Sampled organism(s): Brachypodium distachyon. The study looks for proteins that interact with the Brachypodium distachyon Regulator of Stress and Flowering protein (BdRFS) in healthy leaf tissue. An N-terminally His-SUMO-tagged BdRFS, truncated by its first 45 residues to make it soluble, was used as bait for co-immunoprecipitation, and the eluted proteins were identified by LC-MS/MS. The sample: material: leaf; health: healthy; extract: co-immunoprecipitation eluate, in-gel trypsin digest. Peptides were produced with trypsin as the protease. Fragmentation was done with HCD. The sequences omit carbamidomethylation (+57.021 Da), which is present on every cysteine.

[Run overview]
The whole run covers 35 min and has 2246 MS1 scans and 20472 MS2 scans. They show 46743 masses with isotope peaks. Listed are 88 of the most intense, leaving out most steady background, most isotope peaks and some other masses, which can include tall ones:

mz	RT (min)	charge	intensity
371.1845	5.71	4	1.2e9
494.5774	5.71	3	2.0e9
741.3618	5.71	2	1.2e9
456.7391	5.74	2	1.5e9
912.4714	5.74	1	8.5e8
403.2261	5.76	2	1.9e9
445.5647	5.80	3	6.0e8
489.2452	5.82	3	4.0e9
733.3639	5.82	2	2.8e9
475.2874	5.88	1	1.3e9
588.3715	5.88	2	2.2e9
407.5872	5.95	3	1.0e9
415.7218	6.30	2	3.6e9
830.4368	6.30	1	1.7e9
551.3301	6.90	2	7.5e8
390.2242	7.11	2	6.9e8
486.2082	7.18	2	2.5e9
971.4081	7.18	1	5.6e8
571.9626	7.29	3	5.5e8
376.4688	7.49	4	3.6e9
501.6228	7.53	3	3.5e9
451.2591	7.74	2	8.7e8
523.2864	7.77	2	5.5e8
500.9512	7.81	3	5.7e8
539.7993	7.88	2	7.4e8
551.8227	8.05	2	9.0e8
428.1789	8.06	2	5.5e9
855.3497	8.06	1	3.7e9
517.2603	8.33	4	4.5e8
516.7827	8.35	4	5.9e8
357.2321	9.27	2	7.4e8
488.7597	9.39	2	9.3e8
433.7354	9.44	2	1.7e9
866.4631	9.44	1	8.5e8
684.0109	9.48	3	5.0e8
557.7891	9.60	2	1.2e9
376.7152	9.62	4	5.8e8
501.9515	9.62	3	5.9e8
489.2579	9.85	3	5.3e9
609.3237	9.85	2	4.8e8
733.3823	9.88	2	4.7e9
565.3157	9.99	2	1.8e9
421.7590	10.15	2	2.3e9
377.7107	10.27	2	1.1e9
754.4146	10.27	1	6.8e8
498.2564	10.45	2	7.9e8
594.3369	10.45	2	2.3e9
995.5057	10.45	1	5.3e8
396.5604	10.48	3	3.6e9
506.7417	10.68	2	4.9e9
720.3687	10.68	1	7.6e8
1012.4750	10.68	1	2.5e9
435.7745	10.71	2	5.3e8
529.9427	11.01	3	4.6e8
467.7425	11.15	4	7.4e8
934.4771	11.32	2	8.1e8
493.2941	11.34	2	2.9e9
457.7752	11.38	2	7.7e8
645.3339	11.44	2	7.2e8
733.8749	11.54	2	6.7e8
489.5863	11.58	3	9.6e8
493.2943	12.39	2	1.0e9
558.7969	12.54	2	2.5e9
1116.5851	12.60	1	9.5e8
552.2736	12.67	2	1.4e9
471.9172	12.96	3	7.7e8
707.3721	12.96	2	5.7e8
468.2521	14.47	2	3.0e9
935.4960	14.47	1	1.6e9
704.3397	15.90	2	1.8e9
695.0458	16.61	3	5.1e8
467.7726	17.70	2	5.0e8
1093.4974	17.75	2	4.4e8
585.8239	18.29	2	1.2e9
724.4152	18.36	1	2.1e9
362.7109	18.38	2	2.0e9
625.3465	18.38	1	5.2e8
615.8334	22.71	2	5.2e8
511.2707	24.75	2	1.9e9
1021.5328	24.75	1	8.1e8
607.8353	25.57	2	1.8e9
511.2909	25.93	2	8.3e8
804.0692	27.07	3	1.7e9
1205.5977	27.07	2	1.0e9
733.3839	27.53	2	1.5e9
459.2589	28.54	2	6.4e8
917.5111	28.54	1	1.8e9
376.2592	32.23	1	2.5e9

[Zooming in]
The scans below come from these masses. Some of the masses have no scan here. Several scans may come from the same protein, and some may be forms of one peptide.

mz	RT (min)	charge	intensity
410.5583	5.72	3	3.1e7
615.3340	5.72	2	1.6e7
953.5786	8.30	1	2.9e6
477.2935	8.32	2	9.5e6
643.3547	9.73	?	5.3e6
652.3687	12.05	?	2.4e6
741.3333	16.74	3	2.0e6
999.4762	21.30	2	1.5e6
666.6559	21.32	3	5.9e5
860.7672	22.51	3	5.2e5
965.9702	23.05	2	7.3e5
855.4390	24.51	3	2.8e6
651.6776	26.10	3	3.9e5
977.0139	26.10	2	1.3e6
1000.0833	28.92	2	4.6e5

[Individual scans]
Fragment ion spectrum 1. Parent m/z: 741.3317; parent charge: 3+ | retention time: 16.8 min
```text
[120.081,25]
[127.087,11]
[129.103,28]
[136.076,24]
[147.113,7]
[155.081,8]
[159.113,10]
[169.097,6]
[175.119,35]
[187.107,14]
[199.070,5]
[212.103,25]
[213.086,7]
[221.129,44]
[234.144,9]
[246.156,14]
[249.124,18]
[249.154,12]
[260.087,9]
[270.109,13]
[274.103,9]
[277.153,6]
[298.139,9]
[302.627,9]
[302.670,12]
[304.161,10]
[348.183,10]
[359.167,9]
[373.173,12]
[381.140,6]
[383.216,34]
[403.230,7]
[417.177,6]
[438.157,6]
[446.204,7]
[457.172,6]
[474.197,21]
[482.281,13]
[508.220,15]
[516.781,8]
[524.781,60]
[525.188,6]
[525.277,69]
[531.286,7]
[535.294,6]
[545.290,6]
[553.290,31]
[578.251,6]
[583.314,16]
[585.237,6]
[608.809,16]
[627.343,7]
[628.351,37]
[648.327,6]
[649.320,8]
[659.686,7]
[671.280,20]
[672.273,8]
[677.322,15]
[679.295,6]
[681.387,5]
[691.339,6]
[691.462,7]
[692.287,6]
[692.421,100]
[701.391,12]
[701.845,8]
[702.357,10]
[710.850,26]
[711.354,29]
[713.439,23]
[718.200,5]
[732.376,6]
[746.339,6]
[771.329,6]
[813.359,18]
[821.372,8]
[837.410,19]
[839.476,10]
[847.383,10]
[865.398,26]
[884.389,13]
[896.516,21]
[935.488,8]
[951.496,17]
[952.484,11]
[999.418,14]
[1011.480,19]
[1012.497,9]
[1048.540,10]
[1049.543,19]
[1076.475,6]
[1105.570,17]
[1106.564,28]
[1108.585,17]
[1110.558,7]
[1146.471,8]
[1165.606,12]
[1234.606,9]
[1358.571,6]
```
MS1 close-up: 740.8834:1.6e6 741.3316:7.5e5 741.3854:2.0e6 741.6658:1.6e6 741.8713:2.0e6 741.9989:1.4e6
Possible peptides:
* FRGGCVSTPNFDAAAYCNSK | 99%
Annotated peaks: 120.081 immonium F | 129.103 y1-H2O | 136.076 immonium Y | 147.113 y1 | 234.144 y2 | 348.183 y3 | 508.220 y4 | 578.251 b5 | 649.320 a6 | 671.280 y5 | 677.322 b6 | 679.295 y12++ | 746.339 b7-H2O | 813.359 y7 | 847.383 b8-H2O | 865.398 b8 | 884.389 y8 | 999.418 y9 | 1146.471 y10

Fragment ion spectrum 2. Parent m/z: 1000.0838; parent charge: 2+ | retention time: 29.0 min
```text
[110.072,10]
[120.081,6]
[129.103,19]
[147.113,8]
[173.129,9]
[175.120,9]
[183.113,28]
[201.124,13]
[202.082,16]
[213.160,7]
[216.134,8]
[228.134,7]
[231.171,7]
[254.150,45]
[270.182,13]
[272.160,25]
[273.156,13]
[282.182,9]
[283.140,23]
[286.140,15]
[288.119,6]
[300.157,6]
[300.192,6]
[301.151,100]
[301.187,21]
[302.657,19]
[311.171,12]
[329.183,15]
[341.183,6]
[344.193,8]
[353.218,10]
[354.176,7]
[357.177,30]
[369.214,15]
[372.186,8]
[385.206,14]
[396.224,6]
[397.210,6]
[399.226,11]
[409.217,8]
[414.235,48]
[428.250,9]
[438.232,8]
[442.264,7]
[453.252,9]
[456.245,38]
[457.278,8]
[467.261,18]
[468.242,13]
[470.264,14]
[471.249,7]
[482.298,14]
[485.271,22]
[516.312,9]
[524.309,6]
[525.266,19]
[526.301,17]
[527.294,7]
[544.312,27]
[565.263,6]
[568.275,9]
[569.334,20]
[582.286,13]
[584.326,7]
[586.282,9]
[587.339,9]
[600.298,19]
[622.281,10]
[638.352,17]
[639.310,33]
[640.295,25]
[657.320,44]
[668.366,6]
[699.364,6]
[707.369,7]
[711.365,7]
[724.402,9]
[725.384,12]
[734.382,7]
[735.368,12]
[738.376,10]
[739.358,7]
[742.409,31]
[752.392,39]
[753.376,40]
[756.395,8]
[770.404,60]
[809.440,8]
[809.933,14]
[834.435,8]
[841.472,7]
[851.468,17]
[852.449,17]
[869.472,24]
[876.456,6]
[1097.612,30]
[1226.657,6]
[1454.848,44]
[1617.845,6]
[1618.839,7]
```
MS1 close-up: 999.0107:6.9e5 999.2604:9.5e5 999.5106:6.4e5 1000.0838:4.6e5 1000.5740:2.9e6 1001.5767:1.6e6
Possible peptides:
* AAVATAVLLNRRM(ox)GASLLR | 25%
* SKQTVPTSIELVDIAGLVK as its M+1 isotope | 15%
Annotated peaks under the best match: 175.120 y1 | 396.224 b5-H2O | 414.235 b5 | 457.278 a6 | 467.261 b6-H2O | 485.271 b6

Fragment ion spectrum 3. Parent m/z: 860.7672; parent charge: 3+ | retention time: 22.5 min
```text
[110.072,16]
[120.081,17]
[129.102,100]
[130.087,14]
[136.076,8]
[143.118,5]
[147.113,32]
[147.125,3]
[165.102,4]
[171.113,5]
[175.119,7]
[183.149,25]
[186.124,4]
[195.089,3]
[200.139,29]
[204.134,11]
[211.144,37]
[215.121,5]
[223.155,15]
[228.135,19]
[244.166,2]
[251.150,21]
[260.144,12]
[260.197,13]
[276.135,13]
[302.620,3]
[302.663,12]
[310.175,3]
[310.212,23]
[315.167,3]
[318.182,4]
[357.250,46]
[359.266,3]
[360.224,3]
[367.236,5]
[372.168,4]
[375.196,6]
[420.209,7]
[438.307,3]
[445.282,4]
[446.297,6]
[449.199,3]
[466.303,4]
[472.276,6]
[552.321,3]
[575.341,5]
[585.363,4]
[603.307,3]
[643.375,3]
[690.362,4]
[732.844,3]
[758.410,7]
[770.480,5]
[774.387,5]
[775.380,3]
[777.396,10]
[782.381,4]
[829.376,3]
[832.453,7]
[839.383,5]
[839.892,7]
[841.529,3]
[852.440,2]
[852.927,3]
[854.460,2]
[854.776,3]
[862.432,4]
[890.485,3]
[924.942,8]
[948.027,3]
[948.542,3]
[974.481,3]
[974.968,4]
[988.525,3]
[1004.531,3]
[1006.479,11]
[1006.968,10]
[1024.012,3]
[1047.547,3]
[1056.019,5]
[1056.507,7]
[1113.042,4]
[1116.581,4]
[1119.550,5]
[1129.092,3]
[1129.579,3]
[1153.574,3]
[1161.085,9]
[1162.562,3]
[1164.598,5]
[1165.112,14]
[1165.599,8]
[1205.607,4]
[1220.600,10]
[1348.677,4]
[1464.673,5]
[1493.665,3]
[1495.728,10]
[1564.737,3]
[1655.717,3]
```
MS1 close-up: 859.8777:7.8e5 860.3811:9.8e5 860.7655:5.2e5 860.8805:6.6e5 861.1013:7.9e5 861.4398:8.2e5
Possible peptides:
* MKPLVYGLDVGSDGCM(ox)AGKLDPIK | 99%
Annotated peaks: 129.102 y1-H2O | 130.087 y1-NH3 | 136.076 immonium Y | 147.113 y1 | 260.144 b2 | 260.197 y2 | 310.212 int(PLV) | 357.250 y3 | 438.307 int(KPLV) | 472.276 y4 | 552.321 b5-NH3 | 585.363 y5 | 603.307 y11++ | 732.844 y14++ | 770.480 y7 | 774.387 y22+++ | 782.381 y15++ | 839.892 y16++ | 841.529 y8 | 854.776 p-H2O+++ | 924.942 y18++ | 974.481 y19-CH4SO++ | 1006.479 y19++ | 1024.012 y20-CH4SO++ | 1056.019 y20++ | 1161.085 y22++ | 1205.607 y11 | 1464.673 y14

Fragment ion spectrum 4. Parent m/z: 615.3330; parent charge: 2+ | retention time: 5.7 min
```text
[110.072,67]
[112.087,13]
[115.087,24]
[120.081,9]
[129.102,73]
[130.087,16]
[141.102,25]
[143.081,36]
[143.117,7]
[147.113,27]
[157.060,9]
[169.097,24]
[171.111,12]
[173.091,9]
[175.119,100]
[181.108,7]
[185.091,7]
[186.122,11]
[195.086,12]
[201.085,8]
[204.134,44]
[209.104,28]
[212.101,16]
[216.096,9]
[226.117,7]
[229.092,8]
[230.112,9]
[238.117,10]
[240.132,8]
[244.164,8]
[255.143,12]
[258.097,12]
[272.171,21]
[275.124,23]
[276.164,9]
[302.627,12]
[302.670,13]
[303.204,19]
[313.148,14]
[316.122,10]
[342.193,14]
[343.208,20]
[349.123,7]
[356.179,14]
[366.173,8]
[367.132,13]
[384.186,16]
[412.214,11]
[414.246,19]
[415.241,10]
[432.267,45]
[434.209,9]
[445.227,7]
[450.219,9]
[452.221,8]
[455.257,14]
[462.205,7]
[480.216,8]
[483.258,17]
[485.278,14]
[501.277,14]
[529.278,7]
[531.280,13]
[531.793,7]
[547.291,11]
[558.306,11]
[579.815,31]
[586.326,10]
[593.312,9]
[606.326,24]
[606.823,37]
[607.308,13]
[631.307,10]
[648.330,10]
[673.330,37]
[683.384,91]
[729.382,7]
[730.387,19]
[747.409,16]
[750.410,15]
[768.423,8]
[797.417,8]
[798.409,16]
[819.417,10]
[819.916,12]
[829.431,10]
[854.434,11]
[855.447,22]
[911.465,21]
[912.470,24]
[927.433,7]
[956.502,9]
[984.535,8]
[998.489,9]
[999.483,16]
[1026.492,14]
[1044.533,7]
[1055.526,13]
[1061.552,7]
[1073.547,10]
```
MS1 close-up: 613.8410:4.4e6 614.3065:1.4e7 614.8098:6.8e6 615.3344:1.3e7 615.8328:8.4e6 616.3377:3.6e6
Possible peptides:
* APSQVVTDTRR | 99%
Annotated peaks: 112.087 immonium R-NH3 | 141.102 a2 | 169.097 b2 | 175.119 y1 | 238.117 b3-H2O | 313.148 int(PSQ) | 366.173 b4-H2O | 384.186 b4 | 415.241 y3-NH3 | 432.267 y3 | 455.257 a5 | 483.258 b5 | 529.278 y4-H2O | 531.280 y9++ | 547.291 y4 | 579.815 y10++ | 606.326 p-H2O++ | 606.823 p-NH3++ | 631.307 y5-NH3 | 648.330 y5 | 683.384 b7 | 730.387 y6-NH3 | 747.409 y6 | 798.409 b8 | 1044.533 y9-NH3 | 1061.552 y9
Probable second peptide in the scan: AASSGGNPTAAAPR [z=2] - 143.081 b2 | 230.112 b3 | 272.171 y2 | 343.208 y3 | 414.246 y4 | 586.326 y6 | 911.465 y10

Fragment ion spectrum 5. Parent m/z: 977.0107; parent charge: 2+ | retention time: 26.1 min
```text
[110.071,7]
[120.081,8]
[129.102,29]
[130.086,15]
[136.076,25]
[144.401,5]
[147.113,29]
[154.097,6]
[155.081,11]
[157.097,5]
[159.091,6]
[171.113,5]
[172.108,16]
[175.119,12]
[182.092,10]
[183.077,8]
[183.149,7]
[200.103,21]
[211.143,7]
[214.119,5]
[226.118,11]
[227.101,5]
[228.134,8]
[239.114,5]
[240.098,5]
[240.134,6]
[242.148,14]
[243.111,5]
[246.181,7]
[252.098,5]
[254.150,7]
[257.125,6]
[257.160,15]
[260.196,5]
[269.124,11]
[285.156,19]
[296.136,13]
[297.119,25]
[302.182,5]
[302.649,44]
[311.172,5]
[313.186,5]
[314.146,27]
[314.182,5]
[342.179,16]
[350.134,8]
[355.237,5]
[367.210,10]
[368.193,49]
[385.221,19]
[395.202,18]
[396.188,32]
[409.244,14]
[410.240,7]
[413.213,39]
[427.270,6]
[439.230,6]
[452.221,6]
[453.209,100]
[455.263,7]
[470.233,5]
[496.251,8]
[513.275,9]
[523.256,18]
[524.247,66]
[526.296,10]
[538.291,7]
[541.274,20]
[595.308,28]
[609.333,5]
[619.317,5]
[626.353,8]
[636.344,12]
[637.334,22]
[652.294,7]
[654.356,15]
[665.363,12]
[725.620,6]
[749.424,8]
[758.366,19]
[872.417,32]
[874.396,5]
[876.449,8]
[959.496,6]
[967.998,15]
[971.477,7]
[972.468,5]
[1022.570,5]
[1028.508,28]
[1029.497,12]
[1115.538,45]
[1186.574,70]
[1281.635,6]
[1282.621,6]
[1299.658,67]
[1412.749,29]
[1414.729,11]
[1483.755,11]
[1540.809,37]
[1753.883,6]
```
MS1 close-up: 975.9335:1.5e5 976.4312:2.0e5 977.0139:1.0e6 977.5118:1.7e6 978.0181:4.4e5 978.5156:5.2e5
Possible peptides:
* QAGGVGAIIASGVNYGEYVK | 99%
Annotated peaks: 129.102 y1-H2O | 130.086 y1-NH3 | 136.076 immonium Y | 147.113 y1 | 157.097 int(GV) | 172.108 a2 | 182.092 b2-H2O | 183.077 b2-NH3 | 200.103 b2 | 214.119 int(VN) | 228.134 int(VGA) | 239.114 b3-H2O | 240.098 b3-NH3 | 242.148 int(GAI) | 246.181 y2 | 257.125 b3 | 285.156 int(AGGV) | 296.136 b4-H2O | 297.119 b4-NH3 | 314.146 b4 | 350.134 int(YGE) | 355.237 int(GAII) | 385.221 a5 | 395.202 b5-H2O | 396.188 b5-NH3 | 409.244 y3 | 413.213 b5 | 452.221 b6-H2O | 453.209 b6-NH3 | 470.233 b6 | 513.275 a7 | 523.256 b7-H2O | 524.247 b7-NH3 | 538.291 y4 | 541.274 b7 | 595.308 y5 | 636.344 b8-H2O | 637.334 b8-NH3 | 654.356 b8 | 749.424 b9-H2O | 758.366 y6 | 872.417 y7 | 967.998 p-H2O++ | 971.477 y8 | 1028.508 y9 | 1115.538 y10 | 1186.574 y11 | 1281.635 y12-H2O | 1282.621 y12-NH3 | 1299.658 y12 | 1412.749 y13 | 1483.755 y14 | 1540.809 y15 | 1753.883 y18

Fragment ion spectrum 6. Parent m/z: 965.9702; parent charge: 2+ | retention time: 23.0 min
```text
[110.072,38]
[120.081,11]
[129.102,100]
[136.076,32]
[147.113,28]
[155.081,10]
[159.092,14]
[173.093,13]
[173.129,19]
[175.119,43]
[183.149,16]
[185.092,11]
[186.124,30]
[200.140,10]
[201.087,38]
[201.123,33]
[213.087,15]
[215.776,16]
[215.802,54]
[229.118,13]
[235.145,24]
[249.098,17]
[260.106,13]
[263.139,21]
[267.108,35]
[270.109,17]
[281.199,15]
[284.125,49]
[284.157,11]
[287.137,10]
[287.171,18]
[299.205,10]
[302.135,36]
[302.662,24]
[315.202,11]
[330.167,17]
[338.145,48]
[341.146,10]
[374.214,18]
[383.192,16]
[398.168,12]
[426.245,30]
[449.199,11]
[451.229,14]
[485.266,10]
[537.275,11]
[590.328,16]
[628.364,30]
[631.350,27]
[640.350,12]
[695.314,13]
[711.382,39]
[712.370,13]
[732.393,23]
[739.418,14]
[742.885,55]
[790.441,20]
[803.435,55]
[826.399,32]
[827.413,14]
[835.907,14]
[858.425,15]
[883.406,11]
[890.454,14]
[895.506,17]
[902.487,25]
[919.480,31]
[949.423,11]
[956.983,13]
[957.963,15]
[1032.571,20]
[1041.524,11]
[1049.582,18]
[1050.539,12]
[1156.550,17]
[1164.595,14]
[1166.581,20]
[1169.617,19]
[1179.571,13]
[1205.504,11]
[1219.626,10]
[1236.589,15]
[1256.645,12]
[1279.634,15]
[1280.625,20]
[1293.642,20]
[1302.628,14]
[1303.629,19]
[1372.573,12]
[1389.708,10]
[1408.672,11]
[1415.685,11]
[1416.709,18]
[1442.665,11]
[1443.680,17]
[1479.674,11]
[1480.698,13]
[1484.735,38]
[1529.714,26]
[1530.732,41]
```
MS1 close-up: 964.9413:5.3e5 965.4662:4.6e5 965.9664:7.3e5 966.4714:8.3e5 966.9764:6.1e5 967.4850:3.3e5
Possible peptides:
* AETVSYDDFVATGSLGAAR as its M+1 isotope | 99%
Annotated peaks: 120.081 immonium F | 136.076 immonium Y | 173.093 a2 | 175.119 y1 | 201.087 b2 | 284.125 b3-H2O | 302.135 b3 | 330.167 int(ETV) | 374.214 y4 | 383.192 b4-H2O | 631.350 y7 | 732.393 y8 | 803.435 y9 | 1049.582 y11 | 1164.595 y12 | 1279.634 y13 | 1442.665 y14 | 1443.680 y14 iso1 | 1529.714 y15

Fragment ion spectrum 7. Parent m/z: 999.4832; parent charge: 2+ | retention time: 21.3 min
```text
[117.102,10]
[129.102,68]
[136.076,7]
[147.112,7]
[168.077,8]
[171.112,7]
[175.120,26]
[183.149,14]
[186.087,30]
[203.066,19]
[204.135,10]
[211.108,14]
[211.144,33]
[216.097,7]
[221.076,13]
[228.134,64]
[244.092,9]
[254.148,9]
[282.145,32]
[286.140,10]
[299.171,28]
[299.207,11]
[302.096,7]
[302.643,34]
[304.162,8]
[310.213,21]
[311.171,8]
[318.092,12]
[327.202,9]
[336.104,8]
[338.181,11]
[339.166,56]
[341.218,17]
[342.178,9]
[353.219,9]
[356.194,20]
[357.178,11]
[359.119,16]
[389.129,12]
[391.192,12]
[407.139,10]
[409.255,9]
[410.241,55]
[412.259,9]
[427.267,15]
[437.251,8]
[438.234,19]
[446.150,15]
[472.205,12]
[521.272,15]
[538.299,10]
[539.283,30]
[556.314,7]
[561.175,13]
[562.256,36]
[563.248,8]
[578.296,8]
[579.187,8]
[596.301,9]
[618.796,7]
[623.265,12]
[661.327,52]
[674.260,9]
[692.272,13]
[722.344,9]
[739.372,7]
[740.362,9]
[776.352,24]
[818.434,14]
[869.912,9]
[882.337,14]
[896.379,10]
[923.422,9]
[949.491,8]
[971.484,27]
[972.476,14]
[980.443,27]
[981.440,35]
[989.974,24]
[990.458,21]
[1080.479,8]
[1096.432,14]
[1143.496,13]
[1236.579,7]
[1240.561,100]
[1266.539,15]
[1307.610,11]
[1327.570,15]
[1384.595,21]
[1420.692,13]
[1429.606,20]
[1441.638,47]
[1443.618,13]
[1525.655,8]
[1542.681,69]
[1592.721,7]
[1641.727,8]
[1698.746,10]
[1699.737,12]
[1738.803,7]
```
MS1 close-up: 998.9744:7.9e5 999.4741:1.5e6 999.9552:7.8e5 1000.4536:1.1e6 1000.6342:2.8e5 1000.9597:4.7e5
Possible peptides:
* QGLGVTGGSPYGFDVGNSER as its M+1 isotope | 90%
Annotated peaks: 136.076 immonium Y | 168.077 b2-H2O | 171.112 int(GL) | 175.120 y1 | 186.087 b2 | 216.097 int(TGG) | 228.134 int(GLG) | 282.145 b3-NH3 | 299.171 b3 | 304.162 y2 | 327.202 int(GLGV) | 338.181 b4-H2O | 339.166 b4-NH3 | 356.194 b4 | 391.192 y3 | 437.251 b5-H2O | 438.234 b5-NH3 | 538.299 b6-H2O | 539.283 b6-NH3 | 556.314 b6 | 562.256 y5 | 563.248 y10-H2O++ | 596.301 b7-NH3 | 661.327 y6 | 739.372 b9-H2O | 740.362 b9-NH3 | 776.352 y7 | 923.422 y8 | 980.443 y9 | 981.440 y9 iso1 | 989.974 p-H2O++ | 990.458 p-NH3++ | 1143.496 y10 | 1240.561 y11 | 1327.570 y12 | 1384.595 y13 | 1441.638 y14 | 1525.655 y15-NH3 | 1542.681 y15 | 1641.727 y16 | 1698.746 y17 | 1699.737 y17 iso1

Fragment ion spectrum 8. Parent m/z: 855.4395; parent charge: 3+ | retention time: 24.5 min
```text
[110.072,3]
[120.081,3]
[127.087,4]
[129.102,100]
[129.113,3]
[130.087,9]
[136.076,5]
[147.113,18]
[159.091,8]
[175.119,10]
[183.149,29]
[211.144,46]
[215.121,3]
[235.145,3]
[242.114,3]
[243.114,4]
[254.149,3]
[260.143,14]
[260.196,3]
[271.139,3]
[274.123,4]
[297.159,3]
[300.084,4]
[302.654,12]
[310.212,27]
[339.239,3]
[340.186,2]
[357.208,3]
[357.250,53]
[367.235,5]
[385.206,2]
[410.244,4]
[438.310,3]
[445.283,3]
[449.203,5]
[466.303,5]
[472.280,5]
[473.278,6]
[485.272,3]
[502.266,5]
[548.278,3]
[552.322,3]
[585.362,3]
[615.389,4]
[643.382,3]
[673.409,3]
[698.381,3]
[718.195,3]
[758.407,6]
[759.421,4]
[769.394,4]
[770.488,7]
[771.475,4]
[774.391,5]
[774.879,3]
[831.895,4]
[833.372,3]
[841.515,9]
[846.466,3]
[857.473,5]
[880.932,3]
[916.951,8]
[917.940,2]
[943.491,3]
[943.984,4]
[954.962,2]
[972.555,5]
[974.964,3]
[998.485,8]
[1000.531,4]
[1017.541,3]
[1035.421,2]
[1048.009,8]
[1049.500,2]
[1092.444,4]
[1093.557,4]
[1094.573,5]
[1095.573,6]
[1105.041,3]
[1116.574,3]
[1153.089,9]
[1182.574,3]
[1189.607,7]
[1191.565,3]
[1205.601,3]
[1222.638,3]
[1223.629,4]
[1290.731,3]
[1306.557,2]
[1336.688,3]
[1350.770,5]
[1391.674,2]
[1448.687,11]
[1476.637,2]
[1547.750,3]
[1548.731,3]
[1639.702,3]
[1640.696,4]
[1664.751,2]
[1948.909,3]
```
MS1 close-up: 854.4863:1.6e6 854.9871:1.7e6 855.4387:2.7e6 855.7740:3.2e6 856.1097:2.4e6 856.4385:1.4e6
Against scan 3, this peptide measures about 15.98 Da lighter. Shared peaks include scan 3's b2, y1, y2, y3, y4, y5, y7 and y8. Moved by the same mass, divided by the ion's charge: scan 3's y11 to 1189.607, y14 to 1448.687, y15++ to 774.391, y16++ to 831.895, y18++ to 916.951.
Possible peptides:
* MKPLVYGLDVGSDGCMAGKLDPIK | 99%
Annotated peaks: 129.102 y1-H2O | 130.087 y1-NH3 | 136.076 immonium Y | 147.113 y1 | 243.114 b2-NH3 | 260.143 b2 | 260.196 y2 | 310.212 int(PLV) | 339.239 y3-H2O | 357.250 y3 | 385.206 int(GLDV) | 438.310 int(KPLV) | 449.203 int(YGLD) | 472.280 y4 | 473.278 int(PLVY) | 552.322 b5-NH3 | 585.362 y5 | 643.382 int(PLVYGL) | 770.488 y7 | 774.391 y15++ | 831.895 y16++ | 841.515 y8 | 916.951 y18++ | 972.555 y9 | 998.485 y19++ | 1000.531 b9-NH3 | 1017.541 b9 | 1048.009 y20++ | 1153.089 y22++ | 1189.607 y11 | 1391.674 y13 | 1448.687 y14 | 1547.750 y15

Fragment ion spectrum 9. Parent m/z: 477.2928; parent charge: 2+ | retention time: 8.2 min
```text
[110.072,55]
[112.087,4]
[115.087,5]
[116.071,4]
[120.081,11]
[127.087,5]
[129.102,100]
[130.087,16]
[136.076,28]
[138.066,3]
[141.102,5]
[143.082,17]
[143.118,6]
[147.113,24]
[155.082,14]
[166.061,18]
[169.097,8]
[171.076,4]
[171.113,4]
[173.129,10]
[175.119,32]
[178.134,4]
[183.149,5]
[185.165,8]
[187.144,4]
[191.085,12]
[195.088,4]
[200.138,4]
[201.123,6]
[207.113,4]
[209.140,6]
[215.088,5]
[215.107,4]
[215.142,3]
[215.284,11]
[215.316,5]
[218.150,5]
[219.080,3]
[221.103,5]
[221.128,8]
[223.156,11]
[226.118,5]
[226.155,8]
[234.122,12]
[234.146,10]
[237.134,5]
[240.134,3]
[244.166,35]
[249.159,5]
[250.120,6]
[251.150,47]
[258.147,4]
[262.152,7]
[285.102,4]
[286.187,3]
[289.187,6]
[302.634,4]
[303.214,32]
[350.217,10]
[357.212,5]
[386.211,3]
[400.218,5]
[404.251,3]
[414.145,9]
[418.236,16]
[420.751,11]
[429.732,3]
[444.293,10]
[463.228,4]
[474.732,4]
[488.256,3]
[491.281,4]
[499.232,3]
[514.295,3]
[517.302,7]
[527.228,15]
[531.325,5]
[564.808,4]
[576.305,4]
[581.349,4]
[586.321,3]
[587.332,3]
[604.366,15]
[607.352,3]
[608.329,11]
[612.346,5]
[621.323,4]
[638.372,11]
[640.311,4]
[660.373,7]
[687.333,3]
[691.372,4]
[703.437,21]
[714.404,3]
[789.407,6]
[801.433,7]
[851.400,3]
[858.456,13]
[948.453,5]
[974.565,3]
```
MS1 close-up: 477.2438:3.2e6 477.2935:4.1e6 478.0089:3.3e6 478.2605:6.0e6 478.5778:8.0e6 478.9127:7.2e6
Possible peptides:
* LHVLSGLSK | 99%
Annotated peaks: 110.072 immonium H | 129.102 y1-H2O | 130.087 y1-NH3 | 147.113 y1 | 223.156 a2 | 234.146 y2 | 240.134 int(LSG-H2O) | 251.150 b2 | 258.147 int(LSG) | 350.217 b3 | 357.212 int(VLSG) | 404.251 y4 | 420.751 y8++ | 491.281 y5 | 587.332 y6-NH3 | 604.366 y6 | 607.352 b6 | 703.437 y7

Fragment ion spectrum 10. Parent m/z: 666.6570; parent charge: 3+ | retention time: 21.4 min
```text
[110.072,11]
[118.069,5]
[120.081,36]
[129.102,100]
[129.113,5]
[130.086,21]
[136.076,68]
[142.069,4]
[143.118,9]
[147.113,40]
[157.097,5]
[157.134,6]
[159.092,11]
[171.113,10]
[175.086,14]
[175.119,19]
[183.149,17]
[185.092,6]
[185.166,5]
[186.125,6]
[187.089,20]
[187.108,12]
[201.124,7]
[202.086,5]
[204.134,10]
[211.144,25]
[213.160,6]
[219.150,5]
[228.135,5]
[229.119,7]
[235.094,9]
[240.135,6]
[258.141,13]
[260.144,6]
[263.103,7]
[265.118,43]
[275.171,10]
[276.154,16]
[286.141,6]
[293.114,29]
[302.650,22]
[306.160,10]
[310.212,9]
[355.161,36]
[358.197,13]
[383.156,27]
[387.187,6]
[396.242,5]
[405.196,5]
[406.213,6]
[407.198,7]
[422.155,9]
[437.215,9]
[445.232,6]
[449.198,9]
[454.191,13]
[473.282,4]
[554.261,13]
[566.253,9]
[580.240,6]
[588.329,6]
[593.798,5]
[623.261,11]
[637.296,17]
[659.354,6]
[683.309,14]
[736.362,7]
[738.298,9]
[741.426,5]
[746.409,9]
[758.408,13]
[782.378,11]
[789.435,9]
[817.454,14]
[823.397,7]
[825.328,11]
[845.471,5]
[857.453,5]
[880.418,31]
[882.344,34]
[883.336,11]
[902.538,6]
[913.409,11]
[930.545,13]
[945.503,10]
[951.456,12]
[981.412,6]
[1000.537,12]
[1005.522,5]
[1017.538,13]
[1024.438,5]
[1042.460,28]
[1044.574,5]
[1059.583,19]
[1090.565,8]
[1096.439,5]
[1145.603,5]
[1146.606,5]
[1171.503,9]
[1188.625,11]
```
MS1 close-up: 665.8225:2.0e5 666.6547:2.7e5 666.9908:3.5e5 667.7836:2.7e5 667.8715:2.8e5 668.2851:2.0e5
Against scan 8, this peptide measures about 566.35 Da lighter. Shared peaks include that scan's b2, b9 and y1. Moved by the same mass: that scan's y7 to 204.134 (y2 here), y8 to 275.171 (y3 here), y9 to 406.213 (y4 here), y11 to 623.261 (y6 here), y13 to 825.328 (y8 here).
Possible peptides:
* MKPLVYGLDVGSDGCMAGK | 99%
Annotated peaks: 129.102 y1-H2O | 130.086 y1-NH3 | 136.076 immonium Y | 147.113 y1 | 186.125 y2-H2O | 187.108 y2-NH3 | 204.134 y2 | 258.141 y3-NH3 | 260.144 b2 | 275.171 y3 | 286.141 int(GLD) | 310.212 int(PLV) | 358.197 b6-NH3++ | 406.213 y4 | 623.261 y6 | 738.298 y7 | 789.435 b7 | 825.328 y8 | 882.344 y9 | 981.412 y10 | 1017.538 b9 | 1096.439 y11

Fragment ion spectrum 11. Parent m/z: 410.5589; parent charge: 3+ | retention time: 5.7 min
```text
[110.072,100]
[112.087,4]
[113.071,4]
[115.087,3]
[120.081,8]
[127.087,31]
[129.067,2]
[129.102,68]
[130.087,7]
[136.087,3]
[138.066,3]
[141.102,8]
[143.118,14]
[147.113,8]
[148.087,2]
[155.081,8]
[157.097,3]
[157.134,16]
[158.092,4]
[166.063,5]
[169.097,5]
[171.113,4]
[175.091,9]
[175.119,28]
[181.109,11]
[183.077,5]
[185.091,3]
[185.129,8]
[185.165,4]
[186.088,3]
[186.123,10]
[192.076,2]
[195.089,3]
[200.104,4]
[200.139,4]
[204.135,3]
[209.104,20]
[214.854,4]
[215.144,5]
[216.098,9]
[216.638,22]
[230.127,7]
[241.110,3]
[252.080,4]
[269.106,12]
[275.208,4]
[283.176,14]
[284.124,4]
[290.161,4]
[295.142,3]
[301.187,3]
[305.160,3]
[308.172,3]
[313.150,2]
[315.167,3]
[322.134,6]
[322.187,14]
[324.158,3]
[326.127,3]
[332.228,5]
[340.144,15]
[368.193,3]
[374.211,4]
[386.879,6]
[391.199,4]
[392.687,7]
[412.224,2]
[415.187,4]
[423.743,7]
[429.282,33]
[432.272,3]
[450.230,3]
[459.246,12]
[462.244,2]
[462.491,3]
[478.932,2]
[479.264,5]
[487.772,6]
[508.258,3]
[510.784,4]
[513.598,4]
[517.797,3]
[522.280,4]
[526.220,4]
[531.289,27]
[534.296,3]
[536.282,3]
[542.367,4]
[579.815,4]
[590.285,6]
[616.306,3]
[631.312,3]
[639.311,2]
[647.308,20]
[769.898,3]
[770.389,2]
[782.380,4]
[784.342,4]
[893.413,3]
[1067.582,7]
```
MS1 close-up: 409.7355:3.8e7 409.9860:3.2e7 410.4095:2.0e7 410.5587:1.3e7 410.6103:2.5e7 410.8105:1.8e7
The same neutral mass as scan 4, in a different charge state and at about the same time. The peaks in common include that scan's b2, y1, y3, y9++ and y10++.
Possible peptides:
* APSQVVTDTRR | 99%
Annotated peaks: 112.087 immonium R-NH3 | 141.102 a2 | 158.092 y1-NH3 | 169.097 b2 | 175.119 y1 | 216.638 y3++ | 374.211 y6++ | 386.879 y10+++ | 423.743 y7++ | 432.272 y3 | 479.264 y8-NH3++ | 487.772 y8++ | 522.280 y9-H2O++ | 531.289 y9++ | 579.815 y10++ | 631.312 y5-NH3
Probable second peptide in the scan: IAQGAKPGEGGQLPGKK [z=4] - 147.113 y1 | 185.129 b2 | 275.208 y2 | 332.228 y3 | 429.282 y4 | 542.367 y5 | 1067.582 y11

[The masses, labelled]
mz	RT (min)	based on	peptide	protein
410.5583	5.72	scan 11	APSQVVTDTRR	Subtilisin-like protease (A0A0Q3N0I0)
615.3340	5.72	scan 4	APSQVVTDTRR	Subtilisin-like protease (A0A0Q3N0I0)
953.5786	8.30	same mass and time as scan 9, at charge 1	LHVLSGLSK	Obg-like ATPase 1 (I1GMN0)
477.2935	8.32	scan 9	LHVLSGLSK	Obg-like ATPase 1 (I1GMN0)
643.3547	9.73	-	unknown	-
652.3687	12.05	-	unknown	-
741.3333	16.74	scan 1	FRGGCVSTPNFDAAAYCNSK	Subtilisin-like protease (A0A0Q3N0I0)
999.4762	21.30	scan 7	QGLGVTGGSPYGFDVGNSER as its M+1 isotope	peptidylprolyl isomerase (A0A0Q3NSR7)
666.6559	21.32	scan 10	MKPLVYGLDVGSDGCMAGK	Subtilisin-like protease (A0A0Q3N0I0)
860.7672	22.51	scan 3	MKPLVYGLDVGSDGCM(ox)AGKLDPIK	Subtilisin-like protease (A0A0Q3N0I0)
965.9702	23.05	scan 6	AETVSYDDFVATGSLGAAR as its M+1 isotope	Obg-like ATPase 1 (I1GMN0)
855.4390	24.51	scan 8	MKPLVYGLDVGSDGCMAGKLDPIK	Subtilisin-like protease (A0A0Q3N0I0)
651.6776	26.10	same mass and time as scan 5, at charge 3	QAGGVGAIIASGVNYGEYVK	Subtilisin-like protease (A0A0Q3N0I0)
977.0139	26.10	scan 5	QAGGVGAIIASGVNYGEYVK	Subtilisin-like protease (A0A0Q3N0I0)
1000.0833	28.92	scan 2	AAVATAVLLNRRM(ox)GASLLR (only a guess)	-

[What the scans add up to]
- Scans 1, 3, 4, 5, 8, 10 and 11: 5 peptides of Subtilisin-like protease (BRADI_2g51440v3, A0A0Q3N0I0). These scans cover residues 169-188, 378-401, 425-444 and 529-539 of its 783 residues.
- Scans 6 and 9: 2 peptides of Obg-like ATPase 1 (LOC100824531, I1GMN0). These scans cover residues 112-120 and 386-404 of its 430 residues.